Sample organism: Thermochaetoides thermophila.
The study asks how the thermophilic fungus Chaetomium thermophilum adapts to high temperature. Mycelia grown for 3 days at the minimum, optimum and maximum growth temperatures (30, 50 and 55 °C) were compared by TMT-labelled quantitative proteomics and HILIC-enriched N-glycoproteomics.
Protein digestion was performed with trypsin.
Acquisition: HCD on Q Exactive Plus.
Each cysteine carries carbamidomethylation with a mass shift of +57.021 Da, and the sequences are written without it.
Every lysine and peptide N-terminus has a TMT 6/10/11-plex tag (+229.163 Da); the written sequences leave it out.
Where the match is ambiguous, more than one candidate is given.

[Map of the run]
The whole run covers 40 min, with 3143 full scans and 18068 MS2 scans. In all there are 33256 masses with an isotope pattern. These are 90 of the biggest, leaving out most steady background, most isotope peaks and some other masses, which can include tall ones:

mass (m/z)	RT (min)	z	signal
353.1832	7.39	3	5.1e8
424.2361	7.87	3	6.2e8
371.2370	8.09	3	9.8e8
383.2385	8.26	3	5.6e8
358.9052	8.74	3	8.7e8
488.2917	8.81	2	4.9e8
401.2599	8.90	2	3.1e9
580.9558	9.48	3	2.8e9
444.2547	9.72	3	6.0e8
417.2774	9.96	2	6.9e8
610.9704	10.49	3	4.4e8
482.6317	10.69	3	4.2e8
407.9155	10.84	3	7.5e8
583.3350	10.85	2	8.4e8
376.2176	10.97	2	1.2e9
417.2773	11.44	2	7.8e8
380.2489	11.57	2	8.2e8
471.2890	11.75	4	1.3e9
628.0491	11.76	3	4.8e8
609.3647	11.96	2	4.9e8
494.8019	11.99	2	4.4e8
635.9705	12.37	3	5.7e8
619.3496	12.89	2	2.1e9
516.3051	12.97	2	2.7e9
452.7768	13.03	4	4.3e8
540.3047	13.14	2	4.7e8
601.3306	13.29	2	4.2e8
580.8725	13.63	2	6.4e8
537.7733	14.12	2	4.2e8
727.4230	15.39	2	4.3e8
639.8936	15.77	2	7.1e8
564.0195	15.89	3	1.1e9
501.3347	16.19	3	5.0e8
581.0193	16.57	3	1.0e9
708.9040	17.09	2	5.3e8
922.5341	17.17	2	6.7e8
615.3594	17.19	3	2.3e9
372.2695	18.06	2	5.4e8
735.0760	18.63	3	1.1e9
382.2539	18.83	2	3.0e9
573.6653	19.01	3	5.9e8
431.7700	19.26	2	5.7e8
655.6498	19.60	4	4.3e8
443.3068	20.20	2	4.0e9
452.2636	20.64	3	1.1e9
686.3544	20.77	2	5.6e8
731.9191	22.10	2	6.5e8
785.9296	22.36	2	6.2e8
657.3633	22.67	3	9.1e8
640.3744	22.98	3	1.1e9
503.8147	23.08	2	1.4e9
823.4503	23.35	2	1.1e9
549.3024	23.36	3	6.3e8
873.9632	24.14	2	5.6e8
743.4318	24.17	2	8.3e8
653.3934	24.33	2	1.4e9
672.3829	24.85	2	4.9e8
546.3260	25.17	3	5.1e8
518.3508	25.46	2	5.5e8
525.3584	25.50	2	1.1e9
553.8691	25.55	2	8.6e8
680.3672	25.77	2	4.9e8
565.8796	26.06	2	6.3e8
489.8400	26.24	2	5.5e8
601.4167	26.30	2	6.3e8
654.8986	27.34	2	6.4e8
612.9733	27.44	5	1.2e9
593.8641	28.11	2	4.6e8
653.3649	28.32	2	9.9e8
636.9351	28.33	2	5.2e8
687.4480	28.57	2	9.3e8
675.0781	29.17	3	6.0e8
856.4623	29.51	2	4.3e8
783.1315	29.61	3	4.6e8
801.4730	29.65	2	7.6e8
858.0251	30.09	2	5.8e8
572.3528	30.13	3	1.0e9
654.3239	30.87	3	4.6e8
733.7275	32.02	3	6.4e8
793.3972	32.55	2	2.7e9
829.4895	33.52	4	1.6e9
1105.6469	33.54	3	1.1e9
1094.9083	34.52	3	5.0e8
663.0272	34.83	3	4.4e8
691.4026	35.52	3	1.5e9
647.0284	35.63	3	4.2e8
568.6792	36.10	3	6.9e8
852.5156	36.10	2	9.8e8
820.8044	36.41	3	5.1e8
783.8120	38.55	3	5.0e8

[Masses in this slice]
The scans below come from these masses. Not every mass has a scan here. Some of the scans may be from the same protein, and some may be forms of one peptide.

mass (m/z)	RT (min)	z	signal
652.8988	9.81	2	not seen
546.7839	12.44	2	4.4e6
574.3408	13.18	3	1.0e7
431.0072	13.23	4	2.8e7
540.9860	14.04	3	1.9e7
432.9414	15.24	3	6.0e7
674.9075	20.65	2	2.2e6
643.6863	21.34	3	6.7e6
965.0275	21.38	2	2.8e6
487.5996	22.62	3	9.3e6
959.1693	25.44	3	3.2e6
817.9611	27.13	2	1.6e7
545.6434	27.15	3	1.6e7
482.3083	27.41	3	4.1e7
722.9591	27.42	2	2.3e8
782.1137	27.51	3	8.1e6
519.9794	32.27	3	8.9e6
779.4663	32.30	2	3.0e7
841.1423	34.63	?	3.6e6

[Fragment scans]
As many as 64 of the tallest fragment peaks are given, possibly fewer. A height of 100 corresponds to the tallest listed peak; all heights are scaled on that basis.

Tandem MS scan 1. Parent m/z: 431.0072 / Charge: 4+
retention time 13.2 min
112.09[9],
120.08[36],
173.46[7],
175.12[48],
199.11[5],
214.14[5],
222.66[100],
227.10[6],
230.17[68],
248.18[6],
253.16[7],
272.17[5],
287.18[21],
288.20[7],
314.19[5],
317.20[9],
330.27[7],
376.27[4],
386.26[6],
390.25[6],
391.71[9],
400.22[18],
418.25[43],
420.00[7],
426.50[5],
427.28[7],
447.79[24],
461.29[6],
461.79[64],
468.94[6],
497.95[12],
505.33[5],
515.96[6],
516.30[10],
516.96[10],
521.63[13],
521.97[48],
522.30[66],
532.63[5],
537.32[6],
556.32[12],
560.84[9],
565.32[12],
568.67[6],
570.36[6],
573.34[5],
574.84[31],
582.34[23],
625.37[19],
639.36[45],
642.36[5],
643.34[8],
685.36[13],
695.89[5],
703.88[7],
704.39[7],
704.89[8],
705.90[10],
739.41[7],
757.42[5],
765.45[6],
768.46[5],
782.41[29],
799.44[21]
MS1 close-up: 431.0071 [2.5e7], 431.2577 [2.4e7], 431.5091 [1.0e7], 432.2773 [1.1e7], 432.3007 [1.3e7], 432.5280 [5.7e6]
Candidates: {"STFKPEELRR": 0.99}
Source protein: Importin subunit alpha (CTHT_0052900, G0SDT2, Chaetomium thermophilum)
What each peak is: 175.12: y_1; 222.66: y_3++; 573.34: y_4; 287.18: y_4++; 799.44: y_6; 400.22: y_6++; 468.94: y_9+++; 317.20: b_1; 418.25: b_2; 565.32: b_3; 461.79: b_4++; 574.84: b_6++; 639.36: b_7++; 516.30: b_9+++; 314.19: y_2-NH3; 427.28: y_3-NH3; 214.14: y_3-NH3++; 556.32: y_4-NH3; 685.36: y_5-NH3; 782.41: y_6-NH3; 391.71: y_6-NH3++; 390.25: a_2; 537.32: a_3; 426.50: precursor-H2O++++; 199.11: internal PE-CO; 227.10: internal PE; 505.33: internal FK; 112.09: immonium R-NH3; 120.08: immonium F; 230.17: intact tag

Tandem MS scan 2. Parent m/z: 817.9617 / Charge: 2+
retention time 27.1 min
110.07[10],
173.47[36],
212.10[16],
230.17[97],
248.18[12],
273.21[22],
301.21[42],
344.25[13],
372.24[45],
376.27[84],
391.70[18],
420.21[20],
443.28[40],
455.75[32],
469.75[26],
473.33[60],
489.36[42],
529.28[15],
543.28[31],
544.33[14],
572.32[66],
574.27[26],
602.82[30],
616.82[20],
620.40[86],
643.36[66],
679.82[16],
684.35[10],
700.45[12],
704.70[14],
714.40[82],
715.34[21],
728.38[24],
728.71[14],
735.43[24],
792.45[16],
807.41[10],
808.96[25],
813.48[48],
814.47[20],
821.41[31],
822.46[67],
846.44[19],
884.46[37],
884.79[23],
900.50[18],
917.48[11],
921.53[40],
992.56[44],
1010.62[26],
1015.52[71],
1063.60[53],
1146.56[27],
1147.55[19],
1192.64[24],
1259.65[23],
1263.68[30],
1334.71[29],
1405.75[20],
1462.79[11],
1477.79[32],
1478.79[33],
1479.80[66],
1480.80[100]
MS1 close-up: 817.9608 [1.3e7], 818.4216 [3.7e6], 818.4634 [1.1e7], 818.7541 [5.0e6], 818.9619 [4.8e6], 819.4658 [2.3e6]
Candidates: {"AAAEAAVSDMLK": 0.99}
Source protein: fructose-2,6-bisphosphate 2-phosphatase (CTHT_0000660, G0RYV0, Chaetomium thermophilum)
What each peak is: 376.27: y_1; 489.36: y_2; 620.40: y_3; 735.43: y_4; 822.46: y_5; 921.53: y_6; 992.56: y_7; 1063.60: y_8; 1192.64: y_9; 1263.68: y_10; 1334.71: y_11; 301.21: b_1; 372.24: b_2; 443.28: b_3; 572.32: b_4; 643.36: b_5; 714.40: b_6; 900.50: b_8; 1015.52: b_9; 1146.56: b_10; 1259.65: b_11; 273.21: a_1; 344.25: a_2; 544.33: a_4; 808.96: precursor-H2O++; 230.17: intact tag

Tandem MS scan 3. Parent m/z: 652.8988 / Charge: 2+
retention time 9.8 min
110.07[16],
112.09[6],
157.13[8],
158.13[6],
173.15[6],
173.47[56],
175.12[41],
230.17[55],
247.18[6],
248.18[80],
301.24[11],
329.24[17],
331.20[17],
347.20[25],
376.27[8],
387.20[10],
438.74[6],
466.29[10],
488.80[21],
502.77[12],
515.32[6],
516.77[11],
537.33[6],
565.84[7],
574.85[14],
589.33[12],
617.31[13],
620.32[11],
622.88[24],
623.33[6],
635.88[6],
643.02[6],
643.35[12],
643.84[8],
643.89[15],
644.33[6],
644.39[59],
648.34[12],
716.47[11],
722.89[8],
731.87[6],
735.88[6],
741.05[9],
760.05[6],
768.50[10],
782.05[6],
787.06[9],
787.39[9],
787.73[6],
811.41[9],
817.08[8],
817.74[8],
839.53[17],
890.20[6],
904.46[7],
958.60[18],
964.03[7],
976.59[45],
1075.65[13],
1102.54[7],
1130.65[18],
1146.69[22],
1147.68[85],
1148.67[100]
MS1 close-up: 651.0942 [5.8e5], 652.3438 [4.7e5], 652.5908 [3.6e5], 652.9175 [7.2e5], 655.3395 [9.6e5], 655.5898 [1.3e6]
Candidates: not identified

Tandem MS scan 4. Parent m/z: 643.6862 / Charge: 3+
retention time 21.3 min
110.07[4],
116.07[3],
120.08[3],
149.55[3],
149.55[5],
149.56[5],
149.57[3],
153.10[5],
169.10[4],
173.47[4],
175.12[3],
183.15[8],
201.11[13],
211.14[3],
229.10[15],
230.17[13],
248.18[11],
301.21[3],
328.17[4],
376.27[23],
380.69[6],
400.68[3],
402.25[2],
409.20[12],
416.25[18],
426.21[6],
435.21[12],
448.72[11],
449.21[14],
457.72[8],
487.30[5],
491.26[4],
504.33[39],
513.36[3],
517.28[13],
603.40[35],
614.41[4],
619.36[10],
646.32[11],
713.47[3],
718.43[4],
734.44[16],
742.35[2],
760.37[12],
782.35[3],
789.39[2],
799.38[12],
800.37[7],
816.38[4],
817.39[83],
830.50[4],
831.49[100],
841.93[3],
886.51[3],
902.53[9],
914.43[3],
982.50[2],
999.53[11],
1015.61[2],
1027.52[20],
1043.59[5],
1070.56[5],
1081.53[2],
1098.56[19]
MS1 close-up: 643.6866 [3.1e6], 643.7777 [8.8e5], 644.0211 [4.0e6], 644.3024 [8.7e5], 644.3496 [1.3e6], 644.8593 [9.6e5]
Candidates: {"ATDENGPLAPMVQK": 0.99}
Source protein: Alpha-aminoadipate reductase (CTHT_0055440, G0SC05, Chaetomium thermophilum)
What each peak is: 376.27: y_1; 504.33: y_2; 603.40: y_3; 734.44: y_4; 831.49: y_5; 416.25: y_5++; 902.53: y_6; 1015.61: y_7; 301.21: b_1; 402.25: b_2; 517.28: b_3; 646.32: b_4; 760.37: b_5; 817.39: b_6; 914.43: b_7; 1027.52: b_8; 1098.56: b_9; 487.30: y_2-NH3; 742.35: b_5-H2O; 799.38: b_6-H2O; 800.37: b_6-NH3; 1081.53: b_9-NH3; 789.39: a_6; 999.53: a_8; 1070.56: a_9; 169.10: internal AP; 183.15: internal PL-CO; 201.11: internal PM-CO; 211.14: internal PL; 229.10: internal PM; 328.17: internal PMV; 230.17: intact tag

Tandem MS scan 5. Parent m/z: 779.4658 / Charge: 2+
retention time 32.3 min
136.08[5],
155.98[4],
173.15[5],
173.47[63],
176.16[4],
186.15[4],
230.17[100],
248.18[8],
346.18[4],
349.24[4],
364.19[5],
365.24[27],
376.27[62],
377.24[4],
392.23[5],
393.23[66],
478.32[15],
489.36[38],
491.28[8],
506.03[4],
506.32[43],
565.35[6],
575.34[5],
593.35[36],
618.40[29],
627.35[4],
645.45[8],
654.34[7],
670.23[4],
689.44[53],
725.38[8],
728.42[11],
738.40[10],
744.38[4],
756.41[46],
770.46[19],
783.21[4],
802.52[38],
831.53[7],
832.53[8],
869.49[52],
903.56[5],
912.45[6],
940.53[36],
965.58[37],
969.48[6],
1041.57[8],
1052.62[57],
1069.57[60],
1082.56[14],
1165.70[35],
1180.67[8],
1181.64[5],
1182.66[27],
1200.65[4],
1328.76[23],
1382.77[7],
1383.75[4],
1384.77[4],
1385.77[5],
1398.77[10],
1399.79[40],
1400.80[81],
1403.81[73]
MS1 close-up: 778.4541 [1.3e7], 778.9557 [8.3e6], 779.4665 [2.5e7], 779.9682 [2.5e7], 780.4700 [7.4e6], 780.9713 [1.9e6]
Candidates: {"YLSYLAEIK": 0.99}
Source protein: Alpha-aminoadipate reductase (CTHT_0055440, G0SC05, Chaetomium thermophilum)
What each peak is: 376.27: y_1; 489.36: y_2; 618.40: y_3; 689.44: y_4; 802.52: y_5; 965.58: y_6; 1052.62: y_7; 1165.70: y_8; 393.23: b_1; 506.32: b_2; 593.35: b_3; 756.41: b_4; 869.49: b_5; 940.53: b_6; 1069.57: b_7; 1182.66: b_8; 575.34: b_3-H2O; 738.40: b_4-H2O; 365.24: a_1; 478.32: a_2; 565.35: a_3; 728.42: a_4; 1041.57: a_7; 770.46: precursor-H2O++; 346.18: internal LSY-H2O; 364.19: internal LSY; 136.08: immonium Y; 230.17: intact tag

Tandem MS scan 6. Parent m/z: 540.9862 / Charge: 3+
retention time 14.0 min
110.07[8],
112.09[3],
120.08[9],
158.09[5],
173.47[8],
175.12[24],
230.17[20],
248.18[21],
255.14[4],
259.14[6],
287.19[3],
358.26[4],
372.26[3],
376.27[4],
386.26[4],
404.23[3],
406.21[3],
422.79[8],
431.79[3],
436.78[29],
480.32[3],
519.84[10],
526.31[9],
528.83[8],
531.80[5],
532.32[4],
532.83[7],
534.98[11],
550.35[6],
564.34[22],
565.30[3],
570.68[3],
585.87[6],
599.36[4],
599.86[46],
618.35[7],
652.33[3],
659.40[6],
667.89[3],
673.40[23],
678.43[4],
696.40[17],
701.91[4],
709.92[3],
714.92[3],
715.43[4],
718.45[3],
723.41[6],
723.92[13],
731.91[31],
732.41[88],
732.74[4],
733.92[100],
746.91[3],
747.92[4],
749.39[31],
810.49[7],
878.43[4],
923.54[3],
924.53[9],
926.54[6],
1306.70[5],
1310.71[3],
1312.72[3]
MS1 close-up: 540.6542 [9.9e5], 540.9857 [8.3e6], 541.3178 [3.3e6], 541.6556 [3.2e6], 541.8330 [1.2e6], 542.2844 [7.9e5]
Candidates: {"GVKEPSAAFTR": 0.99}
Source protein: Alpha-aminoadipate reductase (CTHT_0055440, G0SC05, Chaetomium thermophilum)
What each peak is: 175.12: y_1; 565.30: y_5; 652.33: y_6; 749.39: y_7; 878.43: y_8; 618.35: y_9++; 667.89: y_10++; 287.19: b_1; 386.26: b_2; 372.26: b_3++; 436.78: b_4++; 528.83: b_6++; 564.34: b_7++; 599.86: b_8++; 673.40: b_9++; 723.92: b_10++; 158.09: y_1-NH3; 259.14: y_2-NH3; 406.21: y_3-NH3; 714.92: b_10-H2O++; 358.26: a_2; 534.98: precursor-H2O+++; 112.09: immonium R-NH3; 120.08: immonium F; 230.17: intact tag

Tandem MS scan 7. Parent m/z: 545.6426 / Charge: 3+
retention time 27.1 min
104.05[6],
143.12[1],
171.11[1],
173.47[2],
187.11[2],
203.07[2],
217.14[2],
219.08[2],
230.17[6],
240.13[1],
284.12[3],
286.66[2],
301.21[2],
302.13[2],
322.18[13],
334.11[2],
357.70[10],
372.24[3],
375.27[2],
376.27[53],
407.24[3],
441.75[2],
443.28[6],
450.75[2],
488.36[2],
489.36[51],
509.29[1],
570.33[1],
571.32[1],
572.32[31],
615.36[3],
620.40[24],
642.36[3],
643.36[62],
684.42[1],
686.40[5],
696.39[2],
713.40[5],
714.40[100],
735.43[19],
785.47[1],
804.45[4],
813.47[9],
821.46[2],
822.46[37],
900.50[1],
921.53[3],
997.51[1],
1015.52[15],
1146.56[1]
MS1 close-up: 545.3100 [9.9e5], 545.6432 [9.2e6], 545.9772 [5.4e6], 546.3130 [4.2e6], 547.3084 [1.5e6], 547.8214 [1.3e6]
Same neutral mass as scan 2, at another charge and at about the same time. The peaks in common include that scan's b_9, b_10, y_1, y_2, y_3, y_4, y_5 and y_6.
Candidates: {"AAAEAAVSDMLK": 0.99}
Source protein: fructose-2,6-bisphosphate 2-phosphatase (CTHT_0000660, G0RYV0, Chaetomium thermophilum)
What each peak is: 376.27: y_1; 489.36: y_2; 620.40: y_3; 735.43: y_4; 822.46: y_5; 921.53: y_6; 301.21: b_1; 372.24: b_2; 443.28: b_3; 572.32: b_4; 643.36: b_5; 714.40: b_6; 813.47: b_7; 900.50: b_8; 1015.52: b_9; 1146.56: b_10; 804.45: y_5-H2O; 696.39: b_6-H2O; 997.51: b_9-H2O; 615.36: a_5; 686.40: a_6; 785.47: a_7; 143.12: internal AV-CO; 171.11: internal AV; 187.11: internal VS; 203.07: internal SD; 284.12: internal VSD-H2O; 302.13: internal VSD; 334.11: internal SDM; 104.05: immonium M; 230.17: intact tag

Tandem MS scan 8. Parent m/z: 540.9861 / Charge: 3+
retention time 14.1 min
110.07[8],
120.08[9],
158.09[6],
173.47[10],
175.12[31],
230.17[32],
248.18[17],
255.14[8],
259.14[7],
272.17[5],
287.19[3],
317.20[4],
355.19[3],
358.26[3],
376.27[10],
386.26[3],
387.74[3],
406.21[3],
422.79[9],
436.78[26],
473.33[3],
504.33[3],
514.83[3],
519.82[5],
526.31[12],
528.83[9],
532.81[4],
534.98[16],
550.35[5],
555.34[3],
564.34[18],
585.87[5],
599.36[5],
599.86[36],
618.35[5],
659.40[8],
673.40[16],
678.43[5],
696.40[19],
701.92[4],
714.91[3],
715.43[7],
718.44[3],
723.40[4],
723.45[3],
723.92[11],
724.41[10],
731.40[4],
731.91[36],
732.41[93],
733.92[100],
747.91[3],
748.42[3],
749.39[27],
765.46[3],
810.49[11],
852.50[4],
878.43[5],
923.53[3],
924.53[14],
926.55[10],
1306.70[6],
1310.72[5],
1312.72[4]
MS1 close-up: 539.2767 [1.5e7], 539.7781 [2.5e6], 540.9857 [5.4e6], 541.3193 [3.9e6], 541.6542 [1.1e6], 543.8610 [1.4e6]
Same precursor as scan 6 and at about the same time. The peaks in common include scan 6's b_7++, b_8++, b_9++, b_10++, y_1, y_7, y_8 and y_9++.
Candidates: {"GVKEPSAAFTR": 0.99}
Source protein: Alpha-aminoadipate reductase (CTHT_0055440, G0SC05, Chaetomium thermophilum)
What each peak is: 175.12: y_1; 749.39: y_7; 878.43: y_8; 618.35: y_9++; 287.19: b_1; 386.26: b_2; 436.78: b_4++; 528.83: b_6++; 564.34: b_7++; 599.86: b_8++; 673.40: b_9++; 723.92: b_10++; 158.09: y_1-NH3; 259.14: y_2-NH3; 406.21: y_3-NH3; 519.82: b_6-H2O++; 555.34: b_7-H2O++; 714.91: b_10-H2O++; 358.26: a_2; 534.98: precursor-H2O+++; 120.08: immonium F; 230.17: intact tag

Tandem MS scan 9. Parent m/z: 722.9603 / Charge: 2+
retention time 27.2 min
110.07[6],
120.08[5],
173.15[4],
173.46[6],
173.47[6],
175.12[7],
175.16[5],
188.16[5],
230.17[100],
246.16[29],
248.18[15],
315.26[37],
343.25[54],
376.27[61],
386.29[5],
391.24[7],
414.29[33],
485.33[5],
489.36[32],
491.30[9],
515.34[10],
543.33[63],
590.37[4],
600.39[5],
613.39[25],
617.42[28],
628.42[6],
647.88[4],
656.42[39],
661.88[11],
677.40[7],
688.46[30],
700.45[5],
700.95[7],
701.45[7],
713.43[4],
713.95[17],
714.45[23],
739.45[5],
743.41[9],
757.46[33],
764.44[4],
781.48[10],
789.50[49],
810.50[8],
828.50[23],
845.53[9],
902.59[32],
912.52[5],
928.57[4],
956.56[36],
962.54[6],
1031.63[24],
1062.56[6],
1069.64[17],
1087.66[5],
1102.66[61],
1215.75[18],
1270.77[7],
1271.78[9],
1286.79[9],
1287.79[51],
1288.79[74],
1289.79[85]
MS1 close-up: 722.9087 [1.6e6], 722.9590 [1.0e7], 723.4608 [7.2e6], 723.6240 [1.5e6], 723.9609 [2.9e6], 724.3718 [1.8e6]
Candidates: {"IAELTAQLK": 0.99}
Source protein: Uncharacterized protein (CTHT_0043130, G0SAQ6, Chaetomium thermophilum)
What each peak is: 376.27: y_1; 489.36: y_2; 617.42: y_3; 688.46: y_4; 789.50: y_5; 902.59: y_6; 1031.63: y_7; 1102.66: y_8; 343.25: b_1; 414.29: b_2; 543.33: b_3; 656.42: b_4; 757.46: b_5; 828.50: b_6; 956.56: b_7; 1069.64: b_8; 600.39: y_3-NH3; 739.45: b_5-H2O; 810.50: b_6-H2O; 315.26: a_1; 386.29: a_2; 515.34: a_3; 628.42: a_4; 928.57: a_7; 713.95: precursor-H2O++; 714.45: precursor-NH3++; 230.17: intact tag

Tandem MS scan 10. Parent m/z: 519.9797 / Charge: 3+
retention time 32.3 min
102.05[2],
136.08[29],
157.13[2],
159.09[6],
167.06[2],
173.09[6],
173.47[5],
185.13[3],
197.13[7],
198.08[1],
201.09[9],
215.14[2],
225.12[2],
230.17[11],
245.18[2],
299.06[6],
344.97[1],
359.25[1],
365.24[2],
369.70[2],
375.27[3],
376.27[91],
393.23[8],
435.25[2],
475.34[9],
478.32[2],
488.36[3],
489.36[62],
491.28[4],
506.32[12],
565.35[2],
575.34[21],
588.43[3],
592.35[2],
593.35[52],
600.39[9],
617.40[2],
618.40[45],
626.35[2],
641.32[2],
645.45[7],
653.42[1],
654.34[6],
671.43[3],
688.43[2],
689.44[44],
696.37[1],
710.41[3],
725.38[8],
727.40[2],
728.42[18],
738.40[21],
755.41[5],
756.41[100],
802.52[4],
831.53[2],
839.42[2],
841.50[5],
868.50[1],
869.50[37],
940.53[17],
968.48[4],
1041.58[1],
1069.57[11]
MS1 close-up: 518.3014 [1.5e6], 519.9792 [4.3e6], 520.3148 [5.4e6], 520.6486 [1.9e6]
Same neutral mass as scan 5, at another charge and at about the same time. Recurring here: that scan's b_5, b_6, b_7, y_1, y_2, y_3, y_4 and y_5.
Candidates: {"YLSYLAEIK": 0.99}
Source protein: Alpha-aminoadipate reductase (CTHT_0055440, G0SC05, Chaetomium thermophilum)
What each peak is: 376.27: y_1; 489.36: y_2; 245.18: y_2++; 618.40: y_3; 689.44: y_4; 802.52: y_5; 393.23: b_1; 506.32: b_2; 593.35: b_3; 756.41: b_4; 869.50: b_5; 940.53: b_6; 1069.57: b_7; 359.25: y_1-NH3; 600.39: y_3-H2O; 671.43: y_4-H2O; 575.34: b_3-H2O; 738.40: b_4-H2O; 365.24: a_1; 478.32: a_2; 565.35: a_3; 728.42: a_4; 841.50: a_5; 1041.58: a_7; 157.13: internal LA-CO; 173.09: internal AE-CO; 185.13: internal LA; 201.09: internal AE; 102.05: immonium E; 136.08: immonium Y; 230.17: intact tag

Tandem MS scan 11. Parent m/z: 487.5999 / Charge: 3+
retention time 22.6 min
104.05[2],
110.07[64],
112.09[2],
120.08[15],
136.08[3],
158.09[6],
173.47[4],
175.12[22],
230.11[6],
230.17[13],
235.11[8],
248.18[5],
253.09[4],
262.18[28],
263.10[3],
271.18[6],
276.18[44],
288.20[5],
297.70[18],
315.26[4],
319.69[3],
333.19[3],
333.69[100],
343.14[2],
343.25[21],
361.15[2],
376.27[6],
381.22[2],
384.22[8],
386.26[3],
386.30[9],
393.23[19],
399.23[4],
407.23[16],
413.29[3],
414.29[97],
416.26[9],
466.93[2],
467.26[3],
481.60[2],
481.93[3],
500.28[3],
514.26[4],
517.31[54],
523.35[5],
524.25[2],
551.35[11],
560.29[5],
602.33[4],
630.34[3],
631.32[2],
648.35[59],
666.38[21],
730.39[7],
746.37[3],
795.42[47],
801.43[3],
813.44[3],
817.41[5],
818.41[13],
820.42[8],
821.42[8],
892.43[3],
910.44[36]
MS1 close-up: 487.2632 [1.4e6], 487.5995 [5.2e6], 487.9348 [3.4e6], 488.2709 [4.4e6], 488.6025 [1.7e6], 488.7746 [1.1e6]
Candidates: {"LAHDFMTQIR": 0.99}
Source protein: Putative phosphatidylinositol transporter protein (CTHT_0017550, G0S2K5, Chaetomium thermophilum)
What each peak is: 175.12: y_1; 288.20: y_2; 416.26: y_3; 517.31: y_4; 648.35: y_5; 795.42: y_6; 910.44: y_7; 524.25: y_8++; 343.25: b_1; 414.29: b_2; 551.35: b_3; 276.18: b_3++; 666.38: b_4; 333.69: b_4++; 813.44: b_5; 407.23: b_5++; 158.09: y_1-NH3; 271.18: y_2-NH3; 399.23: y_3-NH3; 500.28: y_4-NH3; 630.34: y_5-H2O; 631.32: y_5-NH3; 892.43: y_7-H2O; 514.26: b_7-H2O++; 315.26: a_1; 386.30: a_2; 523.35: a_3; 481.60: precursor-H2O+++; 230.11: internal TQ; 235.11: internal DF-CO; 253.09: internal HD; 263.10: internal DF; 343.14: internal MTQ-H2O; 361.15: internal MTQ; 104.05: immonium M; 110.07: immonium H; 112.09: immonium R-NH3; 120.08: immonium F; 230.17: intact tag; 481.93: precursor-H2O+++ 13C

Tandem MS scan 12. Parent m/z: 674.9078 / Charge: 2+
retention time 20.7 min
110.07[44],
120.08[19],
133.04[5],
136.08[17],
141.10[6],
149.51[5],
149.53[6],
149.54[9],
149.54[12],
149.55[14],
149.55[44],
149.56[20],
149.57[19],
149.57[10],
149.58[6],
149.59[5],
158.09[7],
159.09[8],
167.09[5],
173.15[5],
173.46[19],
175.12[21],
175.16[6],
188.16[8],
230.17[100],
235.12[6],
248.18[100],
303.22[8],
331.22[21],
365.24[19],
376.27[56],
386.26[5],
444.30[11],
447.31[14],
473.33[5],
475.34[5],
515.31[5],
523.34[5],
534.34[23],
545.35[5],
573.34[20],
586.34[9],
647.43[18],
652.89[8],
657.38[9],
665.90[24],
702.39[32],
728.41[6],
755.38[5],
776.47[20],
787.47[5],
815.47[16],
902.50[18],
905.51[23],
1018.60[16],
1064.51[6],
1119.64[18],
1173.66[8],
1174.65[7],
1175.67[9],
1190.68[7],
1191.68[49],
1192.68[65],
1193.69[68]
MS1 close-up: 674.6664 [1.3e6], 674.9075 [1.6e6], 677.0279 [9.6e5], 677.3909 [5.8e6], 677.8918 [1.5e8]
Candidates: {"TLEELSAK": 0.99}
Source protein: Uncharacterized protein (CTHT_0043130, G0SAQ6, Chaetomium thermophilum)
What each peak is: 376.27: y_1; 447.31: y_2; 534.34: y_3; 647.43: y_4; 776.47: y_5; 905.51: y_6; 1018.60: y_7; 331.22: b_1; 444.30: b_2; 573.34: b_3; 702.39: b_4; 815.47: b_5; 902.50: b_6; 303.22: a_1; 545.35: a_3; 787.47: a_5; 665.90: precursor-H2O++; 230.17: intact tag

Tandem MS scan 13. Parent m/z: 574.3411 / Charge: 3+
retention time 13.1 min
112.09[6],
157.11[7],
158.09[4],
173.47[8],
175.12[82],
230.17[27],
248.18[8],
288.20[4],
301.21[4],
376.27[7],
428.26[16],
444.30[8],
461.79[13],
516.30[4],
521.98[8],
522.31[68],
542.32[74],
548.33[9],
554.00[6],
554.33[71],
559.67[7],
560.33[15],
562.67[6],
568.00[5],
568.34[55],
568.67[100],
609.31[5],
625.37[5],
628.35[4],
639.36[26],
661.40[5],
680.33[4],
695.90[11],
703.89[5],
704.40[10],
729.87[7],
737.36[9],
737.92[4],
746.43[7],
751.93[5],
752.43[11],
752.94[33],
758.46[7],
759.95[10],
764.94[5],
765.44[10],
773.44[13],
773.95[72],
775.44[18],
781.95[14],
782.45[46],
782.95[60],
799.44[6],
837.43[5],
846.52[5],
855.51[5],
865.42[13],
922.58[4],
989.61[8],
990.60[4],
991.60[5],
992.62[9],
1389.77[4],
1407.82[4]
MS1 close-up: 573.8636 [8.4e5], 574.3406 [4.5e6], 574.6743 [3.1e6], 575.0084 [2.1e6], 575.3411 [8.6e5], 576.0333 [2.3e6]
The same neutral mass as scan 1, in a different charge state and at about the same time. Shared peaks include that scan's b_4++, b_7++, y_1 and y_6.
Candidates: {"STFKPEELRR": 0.90}
Source protein: Importin subunit alpha (CTHT_0052900, G0SDT2, Chaetomium thermophilum)
What each peak is: 175.12: y_1; 444.30: y_3; 799.44: y_6; 922.58: b_4; 461.79: b_4++; 639.36: b_7++; 695.90: b_8++; 773.95: b_9++; 157.11: y_1-H2O; 158.09: y_1-NH3; 765.44: b_9-NH3++; 568.34: precursor-H2O+++; 568.67: precursor-NH3+++; 112.09: immonium R-NH3; 230.17: intact tag

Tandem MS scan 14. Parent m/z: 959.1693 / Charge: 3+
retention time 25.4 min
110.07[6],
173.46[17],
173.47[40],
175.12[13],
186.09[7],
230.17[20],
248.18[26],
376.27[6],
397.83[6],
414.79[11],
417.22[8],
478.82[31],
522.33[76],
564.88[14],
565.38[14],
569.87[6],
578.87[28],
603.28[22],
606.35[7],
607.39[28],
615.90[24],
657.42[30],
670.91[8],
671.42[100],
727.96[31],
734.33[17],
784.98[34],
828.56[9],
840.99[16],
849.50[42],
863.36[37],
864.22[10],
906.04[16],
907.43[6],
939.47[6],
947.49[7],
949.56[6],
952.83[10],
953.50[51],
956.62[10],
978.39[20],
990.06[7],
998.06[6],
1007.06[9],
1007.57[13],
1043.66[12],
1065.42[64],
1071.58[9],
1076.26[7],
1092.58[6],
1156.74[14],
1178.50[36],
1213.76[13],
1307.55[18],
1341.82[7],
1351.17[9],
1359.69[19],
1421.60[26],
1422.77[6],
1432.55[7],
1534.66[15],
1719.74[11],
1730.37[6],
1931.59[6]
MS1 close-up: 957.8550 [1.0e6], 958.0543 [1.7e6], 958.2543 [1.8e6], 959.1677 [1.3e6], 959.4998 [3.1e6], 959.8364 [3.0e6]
Candidates: {"KIQQSIGQLNELSDEMGEQNR": 0.99}
Source protein: Uncharacterized protein (CTHT_0043130, G0SAQ6, Chaetomium thermophilum)
What each peak is: 175.12: y_1; 417.22: y_3; 603.28: y_5; 734.33: y_6; 863.36: y_7; 978.39: y_8; 1065.42: y_9; 1178.50: y_10; 1307.55: y_11; 1421.60: y_12; 1534.66: y_13; 1719.74: y_15; 828.56: b_3; 414.79: b_3++; 956.62: b_4; 478.82: b_4++; 1043.66: b_5; 522.33: b_5++; 1156.74: b_6; 578.87: b_6++; 1213.76: b_7; 607.39: b_7++; 1341.82: b_8; 671.42: b_8++; 727.96: b_9++; 784.98: b_10++; 849.50: b_11++; 906.04: b_12++; 949.56: b_13++; 1007.06: b_14++; 1071.58: b_15++; 569.87: b_6-H2O++; 840.99: b_11-NH3++; 998.06: b_14-H2O++; 953.50: precursor-NH3+++; 186.09: internal GQ; 230.17: intact tag; 1007.57: b_14++ 13C

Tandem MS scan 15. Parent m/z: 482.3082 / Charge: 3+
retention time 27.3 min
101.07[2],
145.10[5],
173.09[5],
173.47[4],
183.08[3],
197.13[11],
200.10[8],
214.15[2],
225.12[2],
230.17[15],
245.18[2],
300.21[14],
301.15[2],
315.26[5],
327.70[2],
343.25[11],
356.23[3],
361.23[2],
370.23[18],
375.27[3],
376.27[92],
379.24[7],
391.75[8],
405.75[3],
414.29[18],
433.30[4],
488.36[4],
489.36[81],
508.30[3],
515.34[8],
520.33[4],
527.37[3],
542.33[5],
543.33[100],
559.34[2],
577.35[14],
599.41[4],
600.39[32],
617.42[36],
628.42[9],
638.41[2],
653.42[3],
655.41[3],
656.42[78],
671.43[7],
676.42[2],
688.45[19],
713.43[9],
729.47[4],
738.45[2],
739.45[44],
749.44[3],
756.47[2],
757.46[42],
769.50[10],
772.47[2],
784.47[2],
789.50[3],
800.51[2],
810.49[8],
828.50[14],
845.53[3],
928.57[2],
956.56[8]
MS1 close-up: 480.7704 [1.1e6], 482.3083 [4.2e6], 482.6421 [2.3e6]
Same neutral mass as scan 9, at another charge and at about the same time. Shared peaks include scan 9's b_5, b_6, b_7, y_1, y_2, y_3, y_4 and y_5.
Candidates: {"IAELTAQLK": 0.99}
Source protein: Uncharacterized protein (CTHT_0043130, G0SAQ6, Chaetomium thermophilum)
What each peak is: 376.27: y_1; 489.36: y_2; 245.18: y_2++; 617.42: y_3; 688.45: y_4; 789.50: y_5; 343.25: b_1; 414.29: b_2; 543.33: b_3; 656.42: b_4; 757.46: b_5; 828.50: b_6; 956.56: b_7; 599.41: y_3-H2O; 600.39: y_3-NH3; 671.43: y_4-NH3; 772.47: y_5-NH3; 638.41: b_4-H2O; 739.45: b_5-H2O; 810.49: b_6-H2O; 315.26: a_1; 515.34: a_3; 628.42: a_4; 729.47: a_5; 800.51: a_6; 928.57: a_7; 145.10: internal TA-CO; 173.09: internal TA; 200.10: internal AQ; 301.15: internal TAQ; 101.07: immonium Q; 230.17: intact tag

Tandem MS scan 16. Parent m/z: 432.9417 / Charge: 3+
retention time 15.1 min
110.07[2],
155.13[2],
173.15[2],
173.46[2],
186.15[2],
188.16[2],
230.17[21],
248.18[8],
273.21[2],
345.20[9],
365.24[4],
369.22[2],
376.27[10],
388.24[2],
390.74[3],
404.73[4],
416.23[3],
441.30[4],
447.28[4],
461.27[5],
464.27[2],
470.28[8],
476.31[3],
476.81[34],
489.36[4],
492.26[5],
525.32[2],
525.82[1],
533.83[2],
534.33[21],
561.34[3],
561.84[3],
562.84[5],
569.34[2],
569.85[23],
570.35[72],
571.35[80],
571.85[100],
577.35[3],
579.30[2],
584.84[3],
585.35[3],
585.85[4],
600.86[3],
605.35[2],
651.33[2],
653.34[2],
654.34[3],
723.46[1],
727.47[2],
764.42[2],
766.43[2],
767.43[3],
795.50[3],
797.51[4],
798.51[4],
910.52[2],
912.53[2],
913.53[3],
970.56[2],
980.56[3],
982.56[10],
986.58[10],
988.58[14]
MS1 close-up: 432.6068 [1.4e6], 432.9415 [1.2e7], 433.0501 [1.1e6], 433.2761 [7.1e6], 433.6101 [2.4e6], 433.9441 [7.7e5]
Candidates: unknown

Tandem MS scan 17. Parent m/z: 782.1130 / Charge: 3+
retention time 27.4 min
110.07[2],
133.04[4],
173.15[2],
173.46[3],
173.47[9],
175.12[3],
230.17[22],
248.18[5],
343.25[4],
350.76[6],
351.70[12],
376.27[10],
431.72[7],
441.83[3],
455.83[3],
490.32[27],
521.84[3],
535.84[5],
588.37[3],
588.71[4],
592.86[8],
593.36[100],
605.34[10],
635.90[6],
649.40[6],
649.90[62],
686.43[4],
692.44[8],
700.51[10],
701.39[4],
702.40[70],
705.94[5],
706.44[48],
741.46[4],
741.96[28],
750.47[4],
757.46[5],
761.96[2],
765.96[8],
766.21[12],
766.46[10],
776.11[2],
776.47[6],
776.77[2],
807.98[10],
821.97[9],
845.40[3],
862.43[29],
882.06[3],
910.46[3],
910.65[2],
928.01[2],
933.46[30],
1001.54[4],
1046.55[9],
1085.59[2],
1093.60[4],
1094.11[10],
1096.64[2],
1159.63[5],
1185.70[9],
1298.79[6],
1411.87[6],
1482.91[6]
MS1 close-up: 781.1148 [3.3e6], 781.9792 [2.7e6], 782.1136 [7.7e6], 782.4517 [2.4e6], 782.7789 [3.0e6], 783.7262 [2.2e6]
Candidates: {"IKPLCDLLACPDNK": 0.99}
Source protein: Importin subunit alpha (CTHT_0052900, G0SDT2, Chaetomium thermophilum)
What each peak is: 376.27: y_1; 490.32: y_2; 605.34: y_3; 702.40: y_4; 351.70: y_4++; 862.43: y_5; 431.72: y_5++; 933.46: y_6; 1046.55: y_7; 1159.63: y_8; 1001.54: y_13++; 343.25: b_1; 700.51: b_2; 350.76: b_2++; 910.65: b_4; 455.83: b_4++; 535.84: b_5++; 1185.70: b_6; 593.36: b_6++; 1298.79: b_7; 649.90: b_7++; 1411.87: b_8; 706.44: b_8++; 1482.91: b_9; 741.96: b_9++; 821.97: b_10++; 928.01: b_12++; 845.40: y_5-NH3; 776.11: precursor-H2O+++; 133.04: immonium C(cam); 230.17: intact tag

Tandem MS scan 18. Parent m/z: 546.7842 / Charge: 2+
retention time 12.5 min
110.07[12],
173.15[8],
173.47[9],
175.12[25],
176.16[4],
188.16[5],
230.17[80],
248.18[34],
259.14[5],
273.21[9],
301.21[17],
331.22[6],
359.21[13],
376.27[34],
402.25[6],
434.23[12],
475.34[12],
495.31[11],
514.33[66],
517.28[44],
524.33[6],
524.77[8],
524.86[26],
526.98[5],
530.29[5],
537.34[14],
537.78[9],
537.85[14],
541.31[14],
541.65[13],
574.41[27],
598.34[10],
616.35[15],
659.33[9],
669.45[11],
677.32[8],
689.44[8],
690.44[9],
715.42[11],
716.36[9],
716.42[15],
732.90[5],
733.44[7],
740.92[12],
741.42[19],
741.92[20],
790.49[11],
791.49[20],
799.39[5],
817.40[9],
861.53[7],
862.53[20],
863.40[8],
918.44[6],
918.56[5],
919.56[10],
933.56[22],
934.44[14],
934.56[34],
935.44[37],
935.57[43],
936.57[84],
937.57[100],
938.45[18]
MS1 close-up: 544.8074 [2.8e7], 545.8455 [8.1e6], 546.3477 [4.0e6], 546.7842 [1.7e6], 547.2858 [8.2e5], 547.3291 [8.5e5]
Candidates: {"WNEGTTR": 0.90}
Source protein: DUF952 domain-containing protein (CTHT_0052620, G0SDQ5, Chaetomium thermophilum)
What each peak is: 175.12: y_1; 434.23: y_4; 677.32: y_6; 530.29: b_2; 659.33: b_3; 716.36: b_4; 817.40: b_5; 259.14: y_2-NH3; 799.39: b_5-H2O; 537.78: precursor-H2O++; 230.17: intact tag

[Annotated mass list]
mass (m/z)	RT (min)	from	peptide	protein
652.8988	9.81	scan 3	unknown	-
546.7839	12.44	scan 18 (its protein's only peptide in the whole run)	WNEGTTR	DUF952 domain-containing protein (G0SDQ5) (rests on one peptide)
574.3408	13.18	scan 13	STFKPEELRR	Importin subunit alpha (G0SDT2)
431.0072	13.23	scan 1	STFKPEELRR	Importin subunit alpha (G0SDT2)
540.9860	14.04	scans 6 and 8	GVKEPSAAFTR	Alpha-aminoadipate reductase (G0SC05)
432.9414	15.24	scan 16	unknown	-
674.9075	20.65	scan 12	TLEELSAK	Uncharacterized protein (G0SAQ6)
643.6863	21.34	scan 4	ATDENGPLAPMVQK	Alpha-aminoadipate reductase (G0SC05)
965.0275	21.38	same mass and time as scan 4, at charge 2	ATDENGPLAPMVQK	Alpha-aminoadipate reductase (G0SC05)
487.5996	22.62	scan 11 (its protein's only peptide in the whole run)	LAHDFMTQIR	Putative phosphatidylinositol transporter protein (G0S2K5) (rests on one peptide)
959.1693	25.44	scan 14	KIQQSIGQLNELSDEMGEQNR	Uncharacterized protein (G0SAQ6)
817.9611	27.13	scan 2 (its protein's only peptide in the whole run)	AAAEAAVSDMLK	fructose-2,6-bisphosphate 2-phosphatase (G0RYV0) (rests on one peptide)
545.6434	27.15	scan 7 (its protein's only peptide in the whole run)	AAAEAAVSDMLK	fructose-2,6-bisphosphate 2-phosphatase (G0RYV0) (rests on one peptide)
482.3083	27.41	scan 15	IAELTAQLK	Uncharacterized protein (G0SAQ6)
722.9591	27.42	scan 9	IAELTAQLK	Uncharacterized protein (G0SAQ6)
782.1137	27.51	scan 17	IKPLCDLLACPDNK	Importin subunit alpha (G0SDT2)
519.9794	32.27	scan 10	YLSYLAEIK	Alpha-aminoadipate reductase (G0SC05)
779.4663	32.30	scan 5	YLSYLAEIK	Alpha-aminoadipate reductase (G0SC05)
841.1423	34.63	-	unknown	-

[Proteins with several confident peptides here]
- Scans 1, 13 and 17: 2 peptides of Importin subunit alpha (CTHT_0052900, G0SDT2, Chaetomium thermophilum). These scans cover residues 18-27 and 424-437 of its 545 residues.
- Scans 4, 5, 6, 8 and 10: 3 peptides of Alpha-aminoadipate reductase (CTHT_0055440, G0SC05, Chaetomium thermophilum). These scans cover residues 131-144, 788-798 and 1131-1139 of its 1176 residues.
- Scans 9, 12, 14 and 15: 3 peptides of Uncharacterized protein (CTHT_0043130, G0SAQ6, Chaetomium thermophilum). These scans cover residues 987-994, 1179-1187 and 1250-1270 of its 1294 residues.